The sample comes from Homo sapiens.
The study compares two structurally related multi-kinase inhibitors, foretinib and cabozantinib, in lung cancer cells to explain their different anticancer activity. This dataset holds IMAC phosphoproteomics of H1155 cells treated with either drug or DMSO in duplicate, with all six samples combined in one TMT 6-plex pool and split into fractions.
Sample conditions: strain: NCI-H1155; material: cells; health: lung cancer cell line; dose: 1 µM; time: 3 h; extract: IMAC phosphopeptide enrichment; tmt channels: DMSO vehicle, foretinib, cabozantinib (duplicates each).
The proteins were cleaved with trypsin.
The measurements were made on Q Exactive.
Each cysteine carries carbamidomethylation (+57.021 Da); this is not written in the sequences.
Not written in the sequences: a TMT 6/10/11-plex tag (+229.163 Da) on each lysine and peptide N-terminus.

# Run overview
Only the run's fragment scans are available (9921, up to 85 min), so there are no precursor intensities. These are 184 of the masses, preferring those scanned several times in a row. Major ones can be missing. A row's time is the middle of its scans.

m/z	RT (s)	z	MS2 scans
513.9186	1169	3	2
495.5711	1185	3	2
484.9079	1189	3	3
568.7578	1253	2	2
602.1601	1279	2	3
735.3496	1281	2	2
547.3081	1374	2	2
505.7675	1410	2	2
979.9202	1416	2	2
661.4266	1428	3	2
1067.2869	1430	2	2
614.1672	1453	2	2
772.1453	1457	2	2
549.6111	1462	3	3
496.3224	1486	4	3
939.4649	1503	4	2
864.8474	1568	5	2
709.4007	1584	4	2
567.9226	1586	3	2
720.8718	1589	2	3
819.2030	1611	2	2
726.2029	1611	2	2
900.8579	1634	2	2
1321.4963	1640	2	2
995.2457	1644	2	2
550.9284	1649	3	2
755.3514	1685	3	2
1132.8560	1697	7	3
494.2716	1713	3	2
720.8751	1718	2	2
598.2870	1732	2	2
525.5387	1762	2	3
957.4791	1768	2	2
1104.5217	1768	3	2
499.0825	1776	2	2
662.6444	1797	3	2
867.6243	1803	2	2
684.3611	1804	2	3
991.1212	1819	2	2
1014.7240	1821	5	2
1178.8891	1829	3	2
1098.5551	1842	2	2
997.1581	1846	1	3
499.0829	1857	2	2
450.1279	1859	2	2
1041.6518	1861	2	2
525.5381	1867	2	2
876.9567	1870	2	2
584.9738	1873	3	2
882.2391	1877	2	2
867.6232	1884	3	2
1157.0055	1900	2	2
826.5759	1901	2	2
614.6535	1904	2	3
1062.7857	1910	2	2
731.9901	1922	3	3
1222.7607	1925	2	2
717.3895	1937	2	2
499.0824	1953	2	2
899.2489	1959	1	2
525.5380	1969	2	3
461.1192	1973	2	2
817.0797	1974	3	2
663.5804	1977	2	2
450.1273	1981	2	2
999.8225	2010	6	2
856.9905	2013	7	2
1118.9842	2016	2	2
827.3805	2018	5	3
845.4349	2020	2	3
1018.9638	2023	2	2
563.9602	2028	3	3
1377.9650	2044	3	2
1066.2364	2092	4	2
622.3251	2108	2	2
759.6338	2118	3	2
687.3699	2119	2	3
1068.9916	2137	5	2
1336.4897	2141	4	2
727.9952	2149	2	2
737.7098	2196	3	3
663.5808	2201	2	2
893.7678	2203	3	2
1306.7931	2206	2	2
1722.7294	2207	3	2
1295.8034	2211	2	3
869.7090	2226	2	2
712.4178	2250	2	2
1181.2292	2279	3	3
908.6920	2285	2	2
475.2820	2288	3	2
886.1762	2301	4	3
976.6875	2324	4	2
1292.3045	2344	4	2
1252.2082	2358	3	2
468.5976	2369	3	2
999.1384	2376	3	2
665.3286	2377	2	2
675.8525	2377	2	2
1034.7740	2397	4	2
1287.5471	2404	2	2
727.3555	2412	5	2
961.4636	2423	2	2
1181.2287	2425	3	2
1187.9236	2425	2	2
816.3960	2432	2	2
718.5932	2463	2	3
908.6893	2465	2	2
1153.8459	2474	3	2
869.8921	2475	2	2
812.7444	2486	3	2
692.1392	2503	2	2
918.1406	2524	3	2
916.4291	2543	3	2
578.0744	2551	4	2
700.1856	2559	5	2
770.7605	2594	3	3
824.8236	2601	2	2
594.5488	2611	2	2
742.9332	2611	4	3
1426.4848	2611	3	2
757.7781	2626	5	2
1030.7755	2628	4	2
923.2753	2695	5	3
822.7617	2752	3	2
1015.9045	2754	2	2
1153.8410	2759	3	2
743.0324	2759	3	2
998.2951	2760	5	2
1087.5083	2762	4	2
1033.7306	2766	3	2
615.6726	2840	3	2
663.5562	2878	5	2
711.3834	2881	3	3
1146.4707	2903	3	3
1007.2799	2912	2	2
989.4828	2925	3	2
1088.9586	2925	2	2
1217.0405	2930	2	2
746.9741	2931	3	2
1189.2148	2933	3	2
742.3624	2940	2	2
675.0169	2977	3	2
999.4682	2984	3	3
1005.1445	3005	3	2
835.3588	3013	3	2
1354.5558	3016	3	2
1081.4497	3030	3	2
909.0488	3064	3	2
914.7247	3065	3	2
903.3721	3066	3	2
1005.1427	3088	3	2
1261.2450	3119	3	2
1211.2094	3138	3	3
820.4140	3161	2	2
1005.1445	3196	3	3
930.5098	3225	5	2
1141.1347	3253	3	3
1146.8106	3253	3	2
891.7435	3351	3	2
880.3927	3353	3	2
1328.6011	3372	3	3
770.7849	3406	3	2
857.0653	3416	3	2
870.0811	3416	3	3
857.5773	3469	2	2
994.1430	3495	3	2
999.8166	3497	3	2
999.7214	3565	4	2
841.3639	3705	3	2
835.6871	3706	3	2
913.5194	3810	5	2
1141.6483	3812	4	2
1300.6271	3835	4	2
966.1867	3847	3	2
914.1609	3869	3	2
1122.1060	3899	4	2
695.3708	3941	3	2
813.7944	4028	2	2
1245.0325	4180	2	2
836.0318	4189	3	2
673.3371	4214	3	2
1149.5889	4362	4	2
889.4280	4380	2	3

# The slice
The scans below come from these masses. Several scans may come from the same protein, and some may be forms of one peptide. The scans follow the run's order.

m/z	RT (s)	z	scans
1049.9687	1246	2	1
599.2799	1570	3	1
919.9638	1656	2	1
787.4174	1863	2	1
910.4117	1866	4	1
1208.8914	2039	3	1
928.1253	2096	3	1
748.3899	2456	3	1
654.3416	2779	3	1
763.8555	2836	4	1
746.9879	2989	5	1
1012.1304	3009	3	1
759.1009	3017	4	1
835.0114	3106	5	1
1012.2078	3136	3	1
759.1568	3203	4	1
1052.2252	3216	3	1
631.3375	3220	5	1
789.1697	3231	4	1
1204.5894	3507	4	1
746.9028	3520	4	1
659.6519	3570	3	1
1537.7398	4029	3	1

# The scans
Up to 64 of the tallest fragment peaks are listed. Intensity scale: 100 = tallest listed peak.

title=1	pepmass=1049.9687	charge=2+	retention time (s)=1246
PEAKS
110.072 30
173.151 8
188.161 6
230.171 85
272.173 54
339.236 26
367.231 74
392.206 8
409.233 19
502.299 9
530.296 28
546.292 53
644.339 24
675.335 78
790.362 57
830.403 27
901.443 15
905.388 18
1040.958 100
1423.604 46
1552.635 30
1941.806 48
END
Proposed peptide: HYNGEAYEDDEHHPR selected as M+1, very strong
Peak assignments: 110.072 imm H | 230.171 tag ion | 272.173 y2 | 339.236 a1 | 367.231 b1 | 392.206 y3-NH3 | 409.233 y3 | 502.299 a2 | 530.296 b2 | 546.292 y4 | 644.339 b3 | 675.335 y5 | 790.362 y6 | 830.403 b5 | 901.443 b6 | 905.388 y7 | 1040.958 precursor-NH3++ | 1423.604 b10 | 1552.635 b11

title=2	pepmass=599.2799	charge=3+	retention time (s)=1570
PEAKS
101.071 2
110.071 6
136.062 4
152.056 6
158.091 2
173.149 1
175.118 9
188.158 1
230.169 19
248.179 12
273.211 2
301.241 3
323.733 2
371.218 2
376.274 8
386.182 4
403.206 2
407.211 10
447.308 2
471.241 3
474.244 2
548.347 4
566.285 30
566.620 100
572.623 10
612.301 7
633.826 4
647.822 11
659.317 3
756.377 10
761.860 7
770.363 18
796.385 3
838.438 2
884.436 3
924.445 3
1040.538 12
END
Proposed peptide: GWS[Phospho]RDQPGQAPMR selected as M+1, very strong
Peak assignments: 101.071 imm Q | 158.091 y1-NH3 | 175.118 y1 | 230.169 tag ion | 386.182 y3-NH3 | 403.206 y3 | 407.211 b5-H3PO4++ | 471.241 b6-H3PO4++ | 474.244 y4 | 566.285 precursor-H3PO4+++ | 566.620 precursor-H3PO4+++ 13C | 612.301 b9-H3PO4++ | 647.822 b10-H3PO4++ | 659.317 y6 | 756.377 y7 | 761.860 b12-H3PO4++ | 884.436 y8

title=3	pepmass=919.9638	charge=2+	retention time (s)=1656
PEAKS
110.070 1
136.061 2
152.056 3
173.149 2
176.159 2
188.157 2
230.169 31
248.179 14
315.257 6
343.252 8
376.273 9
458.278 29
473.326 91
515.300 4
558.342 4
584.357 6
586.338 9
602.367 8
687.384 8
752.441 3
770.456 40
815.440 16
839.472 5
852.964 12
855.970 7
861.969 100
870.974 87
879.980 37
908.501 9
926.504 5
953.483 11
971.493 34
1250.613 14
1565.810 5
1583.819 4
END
Proposed peptide: IDGATQSS[Phospho]PAEPK, strong
Peak assignments: 230.169 tag ion | 315.257 a1 | 343.252 b1 | 376.273 y1 | 458.278 b2 | 473.326 y2 | 515.300 b3 | 558.342 a4 | 584.357 y3-H2O | 586.338 b4 | 602.367 y3 | 687.384 b5 | 752.441 y5-H2O | 770.456 y5 | 815.440 b6 | 839.472 y6-H3PO4 | 870.974 precursor-H3PO4++ | 926.504 y7-H3PO4 | 971.493 b8-H3PO4

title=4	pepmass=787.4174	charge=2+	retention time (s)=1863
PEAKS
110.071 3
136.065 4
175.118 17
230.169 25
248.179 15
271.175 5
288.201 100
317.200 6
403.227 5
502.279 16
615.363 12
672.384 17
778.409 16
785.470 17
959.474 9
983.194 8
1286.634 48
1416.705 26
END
Proposed peptide: SGQLGIQEEDLR, very strong
Peak assignments: 175.118 y1 | 230.169 tag ion | 271.175 y2-NH3 | 288.201 y2 | 317.200 b1 | 403.227 y3 | 502.279 b3 | 615.363 b4 | 672.384 b5 | 778.409 precursor-H2O++ | 785.470 b6 | 959.474 y8 | 1286.634 b10

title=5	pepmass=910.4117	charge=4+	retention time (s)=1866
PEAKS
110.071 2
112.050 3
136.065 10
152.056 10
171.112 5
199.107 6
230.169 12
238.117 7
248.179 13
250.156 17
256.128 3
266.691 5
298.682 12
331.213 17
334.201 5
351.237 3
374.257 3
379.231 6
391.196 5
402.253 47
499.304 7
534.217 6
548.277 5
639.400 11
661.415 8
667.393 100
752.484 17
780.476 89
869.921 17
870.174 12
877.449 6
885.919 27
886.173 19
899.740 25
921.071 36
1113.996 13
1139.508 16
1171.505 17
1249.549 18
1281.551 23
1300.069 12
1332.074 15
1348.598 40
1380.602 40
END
Proposed peptide: TAPPALPTGYDSEEEEESRPM[Oxidation]S[Phospho]YDEKR, very weak or TAPPALPTGYDSEEEEES[Phospho]RPM[Oxidation]SYDEKR, very weak or TAPPALPTGYDS[Phospho]EEEEESRPM[Oxidation]SYDEKR, very weak or TAPPALPT[Phospho]GYDSEEEEESRPM[Oxidation]SYDEKR, very weak
Peak assignments, assuming the first: 230.169 tag ion | 238.117 internal-PTG-H2O | 256.128 internal-PTG | 266.691 y2++ | 331.213 b1 | 374.257 a2 | 379.231 internal-PPAL | 402.253 b2 | 499.304 b3 | 534.217 internal-PTGYD | 639.400 a5 | 661.415 y3 | 667.393 b5 | 752.484 a6 | 780.476 b6 | 885.919 precursor-H3PO4++++ | 886.173 precursor-H3PO4++++ 13C

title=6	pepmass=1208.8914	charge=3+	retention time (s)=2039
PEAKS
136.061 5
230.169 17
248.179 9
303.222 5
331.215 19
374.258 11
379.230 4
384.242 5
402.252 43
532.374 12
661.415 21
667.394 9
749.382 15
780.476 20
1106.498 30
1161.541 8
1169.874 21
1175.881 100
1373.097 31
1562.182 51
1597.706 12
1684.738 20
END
Proposed peptide: TAPPALPTGYDS[Phospho]EEEEESRPMSYDEKR selected as M+2, weak or TAPPALPTGYDSEEEEES[Phospho]RPMSYDEKR selected as M+2, very weak
Peak assignments, assuming the first: 230.169 tag ion | 303.222 a1 | 331.215 b1 | 374.258 a2 | 379.230 internal-PPAL | 384.242 b2-H2O | 402.252 b2 | 532.374 y2 | 661.415 y3 | 667.394 b5 | 749.382 y10++ | 780.476 b6 | 1106.498 y16-H3PO4++ | 1373.097 y21-H3PO4++

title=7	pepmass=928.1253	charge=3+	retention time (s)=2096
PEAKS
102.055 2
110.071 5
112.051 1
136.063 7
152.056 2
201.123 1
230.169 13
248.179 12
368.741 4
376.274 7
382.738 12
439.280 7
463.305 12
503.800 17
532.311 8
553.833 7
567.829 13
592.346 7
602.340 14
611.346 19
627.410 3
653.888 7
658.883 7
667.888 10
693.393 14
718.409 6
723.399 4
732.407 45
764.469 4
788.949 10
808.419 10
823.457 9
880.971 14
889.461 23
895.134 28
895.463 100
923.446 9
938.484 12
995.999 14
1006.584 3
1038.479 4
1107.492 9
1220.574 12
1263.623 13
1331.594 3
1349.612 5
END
Proposed peptide: RQLHLEGASLELS[Phospho]DDDTESK selected as M+1, very strong
Peak assignments: 102.055 imm E | 110.071 imm H | 201.123 internal-SL | 230.169 tag ion | 376.274 y1 | 382.738 b4++ | 439.280 b5++ | 463.305 y2 | 503.800 b6++ | 532.311 b7++ | 567.829 b8++ | 592.346 y3 | 602.340 b9-H2O++ | 611.346 b9++ | 627.410 b3 | 658.883 b10-H2O++ | 667.888 b10++ | 693.393 y4 | 723.399 b11-H2O++ | 732.407 b11++ | 764.469 b4 | 788.949 b12++ | 808.419 y5 | 823.457 b13-H3PO4++ | 880.971 b14-H3PO4++ | 895.134 precursor-H3PO4+++ | 895.463 precursor-H3PO4+++ 13C | 923.446 y6 | 938.484 b15-H3PO4++ | 995.999 b16-H3PO4++ | 1006.584 b6 | 1038.479 y7 | 1107.492 y8-H3PO4 | 1220.574 y9-H3PO4 | 1349.612 y10-H3PO4

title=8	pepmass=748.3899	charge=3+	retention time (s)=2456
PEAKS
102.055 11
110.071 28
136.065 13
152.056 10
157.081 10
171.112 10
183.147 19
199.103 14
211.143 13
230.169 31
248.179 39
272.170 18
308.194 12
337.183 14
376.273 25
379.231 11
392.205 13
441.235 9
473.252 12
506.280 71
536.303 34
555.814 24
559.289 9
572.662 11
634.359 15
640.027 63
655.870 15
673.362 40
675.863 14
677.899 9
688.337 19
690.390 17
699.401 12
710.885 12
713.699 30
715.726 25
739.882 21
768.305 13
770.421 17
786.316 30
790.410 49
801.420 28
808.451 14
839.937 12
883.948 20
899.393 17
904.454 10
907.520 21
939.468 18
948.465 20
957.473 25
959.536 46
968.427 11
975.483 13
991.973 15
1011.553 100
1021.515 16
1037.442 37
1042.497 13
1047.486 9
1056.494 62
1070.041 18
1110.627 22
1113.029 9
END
Proposed peptide: CGASVPIPVPTQVQNYQR, weak
Peak assignments: 230.169 tag ion | 770.421 y13++ | 801.420 b6 | 1011.553 b8 | 1110.627 b9

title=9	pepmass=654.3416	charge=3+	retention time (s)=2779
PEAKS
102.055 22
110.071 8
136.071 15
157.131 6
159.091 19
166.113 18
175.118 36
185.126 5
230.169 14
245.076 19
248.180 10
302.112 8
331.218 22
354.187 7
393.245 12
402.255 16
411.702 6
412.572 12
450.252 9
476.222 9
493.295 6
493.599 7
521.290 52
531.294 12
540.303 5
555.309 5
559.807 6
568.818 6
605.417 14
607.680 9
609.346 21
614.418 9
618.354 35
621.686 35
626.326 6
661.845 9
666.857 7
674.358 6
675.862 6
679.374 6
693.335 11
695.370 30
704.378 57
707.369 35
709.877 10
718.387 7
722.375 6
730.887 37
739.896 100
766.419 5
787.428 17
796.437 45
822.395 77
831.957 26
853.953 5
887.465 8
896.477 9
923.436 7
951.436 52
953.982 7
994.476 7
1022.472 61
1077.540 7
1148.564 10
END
Proposed peptide: TM[Oxidation]QSEETRVWHRR, strong
Peak assignments: 102.055 imm E | 110.071 imm H | 159.091 imm W | 166.113 y2++ | 175.118 y1 | 230.169 tag ion | 331.218 b1 | 450.252 a2 | 626.326 y9-NH3++ | 693.335 b4 | 822.395 b5 | 923.436 a6 | 951.436 b6

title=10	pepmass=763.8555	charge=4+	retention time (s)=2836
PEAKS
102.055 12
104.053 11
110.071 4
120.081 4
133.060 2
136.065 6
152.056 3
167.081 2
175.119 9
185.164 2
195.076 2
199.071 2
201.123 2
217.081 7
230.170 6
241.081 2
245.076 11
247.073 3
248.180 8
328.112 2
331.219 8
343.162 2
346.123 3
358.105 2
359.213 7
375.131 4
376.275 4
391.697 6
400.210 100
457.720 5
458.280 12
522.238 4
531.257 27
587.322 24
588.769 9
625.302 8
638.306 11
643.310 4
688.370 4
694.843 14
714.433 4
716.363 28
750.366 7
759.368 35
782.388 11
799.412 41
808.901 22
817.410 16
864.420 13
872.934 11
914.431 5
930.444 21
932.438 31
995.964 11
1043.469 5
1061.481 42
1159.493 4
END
Proposed peptide: EVEETDEMDQVELVDFDPNQERR selected as M+1, very strong
Peak assignments: 102.055 imm E | 104.053 imm M | 120.081 imm F | 175.119 y1 | 199.071 internal-TD-H2O | 217.081 internal-TD | 230.170 tag ion | 245.076 internal-DE | 247.073 internal-MD | 328.112 internal-ETD-H2O | 331.219 y2 | 343.162 internal-DQV | 346.123 internal-ETD | 359.213 b1 | 375.131 internal-MDQ | 391.697 y6-NH3++ | 400.210 y6++ | 457.720 y7++ | 458.280 b2 | 531.257 y8++ | 587.322 b3 | 588.769 y9++ | 625.302 internal-PNQER | 638.306 y10++ | 688.370 a4 | 694.843 y11++ | 716.363 b4 | 750.366 y12-H2O++ | 759.368 y12++ | 782.388 y6-NH3 | 799.412 y6 | 808.901 y13++ | 817.410 b5 | 864.420 y14-NH3++ | 872.934 y14++ | 930.444 y15++ | 932.438 b6 | 995.964 y16++ | 1043.469 b7-H2O | 1061.481 b7

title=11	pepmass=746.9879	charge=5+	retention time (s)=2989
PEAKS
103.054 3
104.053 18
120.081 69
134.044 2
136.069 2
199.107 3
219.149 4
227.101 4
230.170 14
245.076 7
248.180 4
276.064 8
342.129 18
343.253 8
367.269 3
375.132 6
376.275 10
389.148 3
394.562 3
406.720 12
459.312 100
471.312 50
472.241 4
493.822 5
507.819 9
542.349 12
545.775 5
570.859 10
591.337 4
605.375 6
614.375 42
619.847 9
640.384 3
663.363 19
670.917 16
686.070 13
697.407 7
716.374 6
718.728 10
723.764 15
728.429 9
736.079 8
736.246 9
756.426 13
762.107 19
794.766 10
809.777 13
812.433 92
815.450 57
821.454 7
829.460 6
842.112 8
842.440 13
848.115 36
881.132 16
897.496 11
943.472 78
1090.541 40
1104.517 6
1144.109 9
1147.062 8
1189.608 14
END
Proposed peptide: IQPEDMFVCDINEKDISGPS[Phospho]PSKK, strong
Peak assignments: 104.053 imm M | 120.081 imm F | 199.107 internal-PE-CO | 227.101 internal-PE | 230.170 tag ion | 245.076 internal-ED | 276.064 internal-CD | 342.129 internal-PED | 343.253 b1 | 367.269 y2++ | 375.132 internal-VCD | 376.275 y1 | 389.148 internal-CDI | 394.562 y6+++ | 459.312 y4++ | 471.312 b2 | 493.822 y5-H3PO4++ | 542.349 y6-H3PO4++ | 570.859 y7-H3PO4++ | 591.337 y6++ | 614.375 y8-H3PO4++ | 619.847 y7++ | 663.363 y8++ | 670.917 y9-H3PO4++ | 697.407 b4 | 716.374 internal-NEKD | 718.728 y13+++ | 728.429 y10-H3PO4++ | 756.426 y14+++ | 794.766 y15+++ | 812.433 b5 | 848.115 y16+++ | 881.132 y17+++ | 943.472 b6 | 1090.541 b7 | 1147.062 b15++ | 1189.608 b8

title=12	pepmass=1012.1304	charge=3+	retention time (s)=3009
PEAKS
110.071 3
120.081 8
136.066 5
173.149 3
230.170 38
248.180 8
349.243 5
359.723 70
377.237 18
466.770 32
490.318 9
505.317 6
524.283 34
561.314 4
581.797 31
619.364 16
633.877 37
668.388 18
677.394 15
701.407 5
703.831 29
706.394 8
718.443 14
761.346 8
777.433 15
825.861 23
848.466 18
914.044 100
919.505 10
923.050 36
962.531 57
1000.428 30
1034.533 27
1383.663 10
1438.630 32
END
Proposed peptide: FLESAAADFSDEDEDDDVDGREK selected as M+1, very strong
Peak assignments: 120.081 imm F | 230.170 tag ion | 349.243 a1 | 359.723 y4++ | 377.237 b1 | 466.770 y6++ | 490.318 b2 | 505.317 y2 | 524.283 y7++ | 581.797 y8++ | 619.364 b3 | 701.407 y4-NH3 | 703.831 y10++ | 706.394 b4 | 718.443 y4 | 761.346 y11++ | 777.433 b5 | 825.861 y12++ | 848.466 b6 | 919.505 b7 | 1000.428 y15++ | 1034.533 b8 | 1383.663 b11

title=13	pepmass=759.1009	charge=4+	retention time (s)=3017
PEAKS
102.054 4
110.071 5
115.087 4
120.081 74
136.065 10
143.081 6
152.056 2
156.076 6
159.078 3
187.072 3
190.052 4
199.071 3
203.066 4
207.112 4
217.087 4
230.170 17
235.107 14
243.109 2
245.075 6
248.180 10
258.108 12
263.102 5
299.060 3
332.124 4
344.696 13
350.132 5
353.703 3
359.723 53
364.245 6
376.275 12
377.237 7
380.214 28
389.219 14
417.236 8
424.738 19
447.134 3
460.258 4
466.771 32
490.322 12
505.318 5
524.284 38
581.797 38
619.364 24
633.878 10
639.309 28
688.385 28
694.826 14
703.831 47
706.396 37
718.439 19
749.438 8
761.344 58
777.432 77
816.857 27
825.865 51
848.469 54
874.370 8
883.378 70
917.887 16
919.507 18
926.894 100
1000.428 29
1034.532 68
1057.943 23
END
Proposed peptide: FLESAAADFSDEDEDDDVDGREK, very strong
Peak assignments: 102.054 imm E | 115.087 internal-AA-CO | 120.081 imm F | 143.081 internal-AA | 187.072 internal-AD | 203.066 internal-SD | 207.112 internal-FS-CO | 230.170 tag ion | 235.107 internal-FS | 245.075 internal-DE | 258.108 internal-AAD | 263.102 internal-DF | 332.124 internal-DFS-H2O | 350.132 internal-DFS | 359.723 y4++ | 376.275 y1 | 377.237 b1 | 417.236 y5++ | 447.134 internal-SDED | 466.771 y6++ | 490.322 b2 | 505.318 y2 | 524.284 y7++ | 581.797 y8++ | 619.364 b3 | 639.309 y9++ | 688.385 b4-H2O | 694.826 y10-H2O++ | 703.831 y10++ | 706.396 b4 | 718.439 y4 | 749.438 a5 | 761.344 y11++ | 777.432 b5 | 816.857 y12-H2O++ | 825.865 y12++ | 848.469 b6 | 874.370 y13-H2O++ | 883.378 y13++ | 917.887 y14-H2O++ | 919.507 b7 | 926.894 y14++ | 1000.428 y15++ | 1034.532 b8 | 1057.943 y16++

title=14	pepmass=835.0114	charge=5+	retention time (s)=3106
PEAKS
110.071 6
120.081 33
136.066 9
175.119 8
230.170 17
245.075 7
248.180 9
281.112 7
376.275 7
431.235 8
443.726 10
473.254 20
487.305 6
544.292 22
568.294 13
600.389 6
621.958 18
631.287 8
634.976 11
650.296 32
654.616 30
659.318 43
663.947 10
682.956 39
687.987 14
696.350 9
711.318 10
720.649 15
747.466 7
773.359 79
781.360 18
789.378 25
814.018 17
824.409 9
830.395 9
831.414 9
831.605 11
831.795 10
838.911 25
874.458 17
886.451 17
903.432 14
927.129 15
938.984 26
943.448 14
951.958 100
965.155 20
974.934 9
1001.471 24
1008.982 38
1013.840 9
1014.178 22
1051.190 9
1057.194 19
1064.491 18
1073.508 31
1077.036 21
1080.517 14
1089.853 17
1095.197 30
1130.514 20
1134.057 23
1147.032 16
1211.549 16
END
Proposed peptide: GGEADNLDEFLKEFENPEVPREDQQQQHQQR selected as M+2, very strong
Peak assignments: 110.071 imm H | 120.081 imm F | 175.119 y1 | 230.170 tag ion | 245.075 internal-DE | 431.235 y3 | 473.254 b3 | 487.305 internal-KE | 544.292 b4 | 568.294 y4 | 600.389 internal-LKE | 634.976 y15+++ | 659.318 b5 | 696.350 y5 | 773.359 b6 | 789.378 y12++ | 824.409 y6 | 830.395 y13-NH3++ | 838.911 y13++ | 874.458 b12++ | 886.451 b7 | 903.432 y14++ | 927.129 y20+++ | 938.984 b13++ | 943.448 y15-NH3++ | 951.958 y15++ | 1001.471 b8 | 1008.982 y16++ | 1013.840 y22+++ | 1014.178 y22+++ 13C | 1064.491 y17-H2O++ | 1073.508 y17++ | 1077.036 b15++ | 1080.517 y8 | 1095.197 y24+++ | 1130.514 b9 | 1134.057 b16++ | 1147.032 y18++ | 1211.549 y19++

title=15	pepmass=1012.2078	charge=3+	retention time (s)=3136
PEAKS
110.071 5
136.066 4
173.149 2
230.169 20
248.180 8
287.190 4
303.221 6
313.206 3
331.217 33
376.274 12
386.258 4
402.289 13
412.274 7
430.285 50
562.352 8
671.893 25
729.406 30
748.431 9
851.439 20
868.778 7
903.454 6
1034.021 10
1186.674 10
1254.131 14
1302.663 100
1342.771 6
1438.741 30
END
Proposed peptide: TVPPETLHIDEDDRPELVWWK selected as M+1, very strong
Peak assignments: 110.071 imm H | 230.169 tag ion | 303.221 a1 | 331.217 b1 | 376.274 y1 | 402.289 a2 | 412.274 b2-H2O | 430.285 b2 | 562.352 y2 | 671.893 y8++ | 729.406 y9++ | 748.431 y3 | 851.439 y11++ | 868.778 y19+++ | 1034.021 y14++ | 1186.674 y7 | 1254.131 y18++ | 1302.663 y19++ | 1342.771 y8

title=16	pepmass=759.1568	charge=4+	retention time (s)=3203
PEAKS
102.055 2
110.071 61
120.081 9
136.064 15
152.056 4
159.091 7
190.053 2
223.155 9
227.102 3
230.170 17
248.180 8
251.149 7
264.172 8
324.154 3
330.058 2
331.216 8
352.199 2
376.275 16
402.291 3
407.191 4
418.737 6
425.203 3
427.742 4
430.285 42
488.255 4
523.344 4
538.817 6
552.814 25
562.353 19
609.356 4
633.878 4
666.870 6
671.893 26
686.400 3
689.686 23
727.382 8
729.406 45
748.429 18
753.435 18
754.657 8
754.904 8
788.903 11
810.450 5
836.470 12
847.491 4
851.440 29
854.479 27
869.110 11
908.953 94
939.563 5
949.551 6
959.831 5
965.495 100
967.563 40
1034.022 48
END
Proposed peptide: TVPPETLHIDEDDRPELVWWK, very strong
Peak assignments: 102.055 imm E | 110.071 imm H | 159.091 imm W | 223.155 internal-LH-CO | 227.102 internal-PE | 230.170 tag ion | 251.149 internal-LH | 324.154 internal-PPE | 331.216 b1 | 352.199 internal-TLH | 376.275 y1 | 402.291 a2 | 425.203 internal-PPET | 430.285 b2 | 552.814 b8++ | 562.353 y2 | 609.356 b9++ | 666.870 b10++ | 671.893 y8++ | 689.686 y14+++ | 727.382 y15+++ | 729.406 y9++ | 748.429 y3 | 753.435 b5 | 754.657 precursor-H2O++++ | 754.904 precursor-NH3++++ | 788.903 b12++ | 836.470 b6-H2O | 851.440 y11++ | 854.479 b6 | 908.953 y12++ | 939.563 a7 | 949.551 b7-H2O | 965.495 y13++ | 967.563 b7 | 1034.022 y14++

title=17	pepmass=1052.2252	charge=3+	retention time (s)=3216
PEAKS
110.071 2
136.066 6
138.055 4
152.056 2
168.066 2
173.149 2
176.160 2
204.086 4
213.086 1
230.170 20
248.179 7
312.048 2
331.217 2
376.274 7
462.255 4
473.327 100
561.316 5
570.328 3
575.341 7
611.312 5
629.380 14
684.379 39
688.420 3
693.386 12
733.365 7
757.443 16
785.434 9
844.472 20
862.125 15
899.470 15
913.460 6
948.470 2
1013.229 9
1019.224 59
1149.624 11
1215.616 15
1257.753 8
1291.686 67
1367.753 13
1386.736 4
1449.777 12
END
Proposed peptide: TMIIS[Phospho]PERLDPFADGGKTPDPK selected as M+2, strong
Peak assignments: 213.086 internal-DP | 230.170 tag ion | 331.217 b1 | 376.274 y1 | 462.255 b2 | 473.327 y2 | 570.328 b8-H3PO4++ | 575.341 b3 | 611.312 internal-PERLD | 629.380 y8++ | 684.379 b10-H3PO4++ | 688.420 b4 | 733.365 b10++ | 757.443 b5-H3PO4 | 844.472 y12++ | 899.470 b14-H3PO4++ | 1149.624 y17++ | 1257.753 y8 | 1291.686 b20-H3PO4++ | 1367.753 b10-H3PO4

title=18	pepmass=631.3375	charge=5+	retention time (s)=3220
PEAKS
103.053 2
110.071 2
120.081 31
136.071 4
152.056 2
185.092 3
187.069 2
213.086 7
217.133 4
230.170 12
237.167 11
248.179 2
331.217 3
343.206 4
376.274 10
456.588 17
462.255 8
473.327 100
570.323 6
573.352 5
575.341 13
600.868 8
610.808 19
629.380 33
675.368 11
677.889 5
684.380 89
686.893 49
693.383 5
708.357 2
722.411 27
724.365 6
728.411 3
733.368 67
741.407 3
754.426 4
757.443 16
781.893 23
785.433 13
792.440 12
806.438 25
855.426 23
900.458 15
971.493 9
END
Proposed peptide: TMIIS[Phospho]PERLDPFADGGKTPDPK, very strong
Peak assignments: 120.081 imm F | 185.092 internal-DP-CO | 187.069 internal-AD | 213.086 internal-DP | 230.170 tag ion | 237.167 y2++ | 331.217 b1 | 343.206 y4++ | 376.274 y1 | 462.255 b2 | 473.327 y2 | 570.323 b8-H3PO4++ | 573.352 internal-GGKT | 575.341 b3 | 600.868 y7++ | 629.380 y8++ | 677.889 y9-H2O++ | 684.380 b10-H3PO4++ | 686.893 y9++ | 722.411 y10++ | 724.365 b10-H2O++ | 733.368 b10++ | 757.443 b5-H3PO4 | 781.893 b11++ | 806.438 b12-H3PO4++ | 855.426 b5

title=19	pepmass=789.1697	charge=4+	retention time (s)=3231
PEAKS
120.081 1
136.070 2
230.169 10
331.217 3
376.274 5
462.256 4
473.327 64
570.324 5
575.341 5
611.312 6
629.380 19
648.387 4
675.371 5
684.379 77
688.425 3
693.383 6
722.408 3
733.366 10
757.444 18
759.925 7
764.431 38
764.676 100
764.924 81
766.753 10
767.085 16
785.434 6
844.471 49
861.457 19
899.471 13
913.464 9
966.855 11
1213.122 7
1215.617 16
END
Proposed peptide: TMIIS[Phospho]PERLDPFADGGKTPDPK selected as M+1, very strong
Peak assignments: 120.081 imm F | 230.169 tag ion | 331.217 b1 | 376.274 y1 | 462.256 b2 | 473.327 y2 | 570.324 b8-H3PO4++ | 575.341 b3 | 611.312 internal-PERLD | 629.380 y8++ | 684.379 b10-H3PO4++ | 688.425 b4 | 722.408 y10++ | 733.366 b10++ | 757.444 b5-H3PO4 | 764.431 precursor-H3PO4++++ | 764.676 precursor-H3PO4++++ 13C | 764.924 precursor-H3PO4++++ 13C2 | 766.753 y17+++ | 767.085 y17+++ 13C | 844.471 y12++ | 899.471 b14-H3PO4++

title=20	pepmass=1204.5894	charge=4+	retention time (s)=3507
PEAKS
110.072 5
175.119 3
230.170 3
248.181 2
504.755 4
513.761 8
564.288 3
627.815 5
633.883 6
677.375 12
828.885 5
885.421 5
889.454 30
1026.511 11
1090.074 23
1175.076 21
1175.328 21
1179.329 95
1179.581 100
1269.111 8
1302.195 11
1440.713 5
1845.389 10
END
Proposed peptide: TGEKPNGS[Phospho]VEPERELDLPVDLDDISEADLDHPDLFQNR selected as M+2, weak or T[Phospho]GEKPNGSVEPERELDLPVDLDDISEADLDHPDLFQNR selected as M+2, weak
Peak assignments, assuming the first: 110.072 imm H | 175.119 y1 | 230.170 tag ion | 504.755 y8-H2O++ | 513.761 y8++ | 564.288 y4 | 627.815 y10++ | 677.375 y5 | 828.885 y14++ | 885.421 y15++ | 889.454 y7 | 1026.511 y8 | 1090.074 b16-H3PO4++ | 1179.581 precursor-H3PO4++++ | 1269.111 y22++ | 1302.195 b20-H3PO4++

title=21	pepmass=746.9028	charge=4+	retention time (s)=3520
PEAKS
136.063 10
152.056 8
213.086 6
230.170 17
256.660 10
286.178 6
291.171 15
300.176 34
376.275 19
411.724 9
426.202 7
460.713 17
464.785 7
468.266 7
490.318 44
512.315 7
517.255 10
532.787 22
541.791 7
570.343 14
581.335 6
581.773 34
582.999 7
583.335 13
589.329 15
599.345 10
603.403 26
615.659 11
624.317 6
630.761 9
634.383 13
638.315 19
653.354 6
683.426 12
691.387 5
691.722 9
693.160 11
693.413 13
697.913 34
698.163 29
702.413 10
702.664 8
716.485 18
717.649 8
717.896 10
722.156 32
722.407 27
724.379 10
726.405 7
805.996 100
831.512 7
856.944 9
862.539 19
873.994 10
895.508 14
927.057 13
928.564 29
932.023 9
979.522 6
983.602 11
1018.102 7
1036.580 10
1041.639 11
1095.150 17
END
Proposed peptide: RGS[Phospho]SPGS[Phospho]LEIPKDLPDILNK selected as M+1, moderate or RGSS[Phospho]PGS[Phospho]LEIPKDLPDILNK selected as M+1, very weak
Peak assignments, assuming the first: 213.086 internal-PD | 230.170 tag ion | 256.660 b3-H3PO4++ | 300.176 b4-H3PO4++ | 376.275 y1 | 426.202 b6++ | 460.713 b7-H3PO4++ | 464.785 y6++ | 490.318 y2 | 512.315 b3-H3PO4 | 517.255 b8-H3PO4++ | 570.343 internal-PKD | 581.773 b9-H3PO4++ | 599.345 b4-H3PO4 | 603.403 y3 | 630.761 b9++ | 638.315 b10-H3PO4++ | 683.426 internal-IPKD | 716.485 y4 | 722.156 precursor-H3PO4++++ | 722.407 precursor-H3PO4++++ 13C | 805.996 y10++ | 831.512 y5 | 862.539 y11++ | 895.508 internal-PKDLPD | 927.057 y12++ | 928.564 y6 | 979.522 b14-H3PO4++ | 983.602 y13++ | 1041.639 y7 | 1095.150 y16-H3PO4++

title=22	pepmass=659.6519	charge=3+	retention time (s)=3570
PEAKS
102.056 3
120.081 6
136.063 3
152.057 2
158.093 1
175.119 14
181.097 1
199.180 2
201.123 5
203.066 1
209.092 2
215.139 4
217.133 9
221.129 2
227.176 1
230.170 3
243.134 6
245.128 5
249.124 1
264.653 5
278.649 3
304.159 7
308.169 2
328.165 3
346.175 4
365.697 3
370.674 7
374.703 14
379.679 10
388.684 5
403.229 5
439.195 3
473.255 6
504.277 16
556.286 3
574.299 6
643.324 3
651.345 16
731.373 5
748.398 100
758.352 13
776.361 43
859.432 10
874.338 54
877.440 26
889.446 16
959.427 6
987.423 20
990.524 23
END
Proposed peptide: SS[Phospho]STSDILEPFTVER, very weak or SSS[Phospho]TSDILEPFTVER, very weak or S[Phospho]SSTSDILEPFTVER, very weak or SSST[Phospho]SDILEPFTVER, very weak
Peak assignments, assuming the first: 102.056 imm E | 120.081 imm F | 158.093 y1-NH3 | 175.119 y1 | 199.180 internal-IL-CO | 201.123 internal-TV | 203.066 internal-SD | 215.139 internal-LE-CO | 217.133 internal-PF-CO | 221.129 internal-FT-CO | 227.176 internal-IL | 230.170 tag ion | 243.134 internal-LE | 245.128 internal-PF | 249.124 internal-FT | 304.159 y2 | 328.165 internal-PFT-H2O | 346.175 internal-PFT | 365.697 y6-H2O++ | 374.703 y6++ | 403.229 y3 | 473.255 b3-H3PO4 | 504.277 y4 | 574.299 b4-H3PO4 | 651.345 y5 | 731.373 y6-NH3 | 748.398 y6 | 776.361 b6-H3PO4 | 859.432 y7-H2O | 874.338 b6 | 877.440 y7 | 889.446 b7-H3PO4 | 959.427 a7 | 987.423 b7 | 990.524 y8

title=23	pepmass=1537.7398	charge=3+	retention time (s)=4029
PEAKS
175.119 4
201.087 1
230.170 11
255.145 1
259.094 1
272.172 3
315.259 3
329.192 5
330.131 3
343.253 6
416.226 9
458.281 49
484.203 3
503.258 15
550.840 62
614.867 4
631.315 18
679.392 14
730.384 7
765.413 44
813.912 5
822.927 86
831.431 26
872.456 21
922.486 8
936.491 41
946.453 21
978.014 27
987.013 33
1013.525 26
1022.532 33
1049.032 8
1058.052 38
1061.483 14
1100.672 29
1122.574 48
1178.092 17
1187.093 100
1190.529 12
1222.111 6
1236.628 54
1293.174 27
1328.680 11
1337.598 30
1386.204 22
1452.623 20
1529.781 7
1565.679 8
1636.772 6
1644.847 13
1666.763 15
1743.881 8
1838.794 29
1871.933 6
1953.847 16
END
Proposed peptide: LDGKLDQEGDDVQTAAEEVLADGDTLDFEDDTVQSSGPR selected as M+2, very strong
Peak assignments: 175.119 y1 | 201.087 internal-AE | 230.170 tag ion | 255.145 y2-NH3 | 259.094 internal-EE | 272.172 y2 | 315.259 a1 | 329.192 y3 | 330.131 internal-DDV | 343.253 b1 | 416.226 y4 | 458.281 b2 | 503.258 y5 | 550.840 b6++ | 614.867 b7++ | 631.315 y6 | 679.392 b8++ | 730.384 y7 | 765.413 b10++ | 822.927 b11++ | 831.431 y8 | 872.456 b12++ | 936.491 b13++ | 946.453 y9 | 978.014 b14-H2O++ | 987.013 b14++ | 1013.525 b15-H2O++ | 1022.532 b15++ | 1058.052 b16++ | 1061.483 y10 | 1100.672 b6 | 1122.574 b17++ | 1178.092 b18-H2O++ | 1187.093 b18++ | 1190.529 y11 | 1236.628 b19++ | 1293.174 b20++ | 1328.680 b21++ | 1337.598 y12 | 1386.204 b22++ | 1452.623 y13 | 1644.847 b11 | 1666.763 y15 | 1838.794 y17 | 1953.847 y18

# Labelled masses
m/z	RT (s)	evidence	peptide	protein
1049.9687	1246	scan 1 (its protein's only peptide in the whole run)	HYNGEAYEDDEHHPR selected as M+1	DNAJA1 (rests on one peptide)
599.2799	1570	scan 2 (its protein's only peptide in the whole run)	GWS[Phospho]RDQPGQAPMR selected as M+1	RALGAPA1 (rests on one peptide)
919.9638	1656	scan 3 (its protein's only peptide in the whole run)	IDGATQSS[Phospho]PAEPK	LRRFIP1 (rests on one peptide)
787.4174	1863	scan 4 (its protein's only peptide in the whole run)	SGQLGIQEEDLR	SCG2 (rests on one peptide)
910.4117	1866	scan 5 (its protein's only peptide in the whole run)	TAPPALPTGYDSEEEEESRPM[Oxidation]S[Phospho]YDEKR (only a guess)	BRD2, if the peptide is right (rests on one peptide)
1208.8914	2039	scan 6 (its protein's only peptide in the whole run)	TAPPALPTGYDS[Phospho]EEEEESRPMSYDEKR selected as M+2 (site uncertain)	BRD2 (rests on one peptide)
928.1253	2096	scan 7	RQLHLEGASLELS[Phospho]DDDTESK selected as M+1	MYH10
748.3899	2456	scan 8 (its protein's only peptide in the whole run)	CGASVPIPVPTQVQNYQR (uncertain)	ULK1, if the peptide is right (rests on one peptide)
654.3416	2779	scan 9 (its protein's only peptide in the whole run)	TM[Oxidation]QSEETRVWHRR	CAMK2D (rests on one peptide)
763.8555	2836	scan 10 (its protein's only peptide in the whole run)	EVEETDEMDQVELVDFDPNQERR selected as M+1	DNAJA1 (rests on one peptide)
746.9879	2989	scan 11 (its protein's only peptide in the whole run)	IQPEDMFVCDINEKDISGPS[Phospho]PSKK	APIP (rests on one peptide)
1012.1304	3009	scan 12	FLESAAADFSDEDEDDDVDGREK selected as M+1	STRN
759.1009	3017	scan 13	FLESAAADFSDEDEDDDVDGREK	STRN
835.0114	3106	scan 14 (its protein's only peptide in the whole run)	GGEADNLDEFLKEFENPEVPREDQQQQHQQR selected as M+2	RAD21 (rests on one peptide)
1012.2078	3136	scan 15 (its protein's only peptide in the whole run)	TVPPETLHIDEDDRPELVWWK selected as M+1	IPO8 (rests on one peptide)
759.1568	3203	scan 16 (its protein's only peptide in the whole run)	TVPPETLHIDEDDRPELVWWK	IPO8 (rests on one peptide)
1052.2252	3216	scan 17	TMIIS[Phospho]PERLDPFADGGKTPDPK selected as M+2	SF3B1
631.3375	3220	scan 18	TMIIS[Phospho]PERLDPFADGGKTPDPK	SF3B1
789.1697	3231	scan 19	TMIIS[Phospho]PERLDPFADGGKTPDPK selected as M+1	SF3B1
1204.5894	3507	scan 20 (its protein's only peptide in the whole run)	TGEKPNGS[Phospho]VEPERELDLPVDLDDISEADLDHPDLFQNR selected as M+2 (site uncertain)	SCG2 (rests on one peptide)
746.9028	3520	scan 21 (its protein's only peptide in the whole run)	RGS[Phospho]SPGS[Phospho]LEIPKDLPDILNK selected as M+1 (site uncertain)	RALGAPA1 (rests on one peptide)
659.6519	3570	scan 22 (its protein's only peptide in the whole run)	SS[Phospho]STSDILEPFTVER (site uncertain)	RALGAPA1 (rests on one peptide)
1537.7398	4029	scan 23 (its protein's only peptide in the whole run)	LDGKLDQEGDDVQTAAEEVLADGDTLDFEDDTVQSSGPR selected as M+2	LRRFIP1 (rests on one peptide)

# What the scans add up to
- Scans 1 and 10: 2 peptides of DnaJ homolog subfamily A member 1 (DNAJA1, P31689). These scans cover residues 351-373 and 375-389 of its 397 residues.
- Scans 2, 21 and 22: 3 peptides of Ral GTPase-activating protein subunit alpha-1 (RALGAPA1, Q6GYQ0). These scans cover residues 719-731, 795-809 and 858-877 of its 2036 residues.
- Scans 3 and 23: 2 peptides of Leucine-rich repeat flightless-interacting protein 1 (LRRFIP1, Q32MZ4). These scans cover residues 652-690 and 707-719 of its 808 residues.
- Scans 4 and 20: 2 peptides of Secretogranin-2 (SCG2, P13521). These scans cover residues 285-296 and 371-408 of its 617 residues.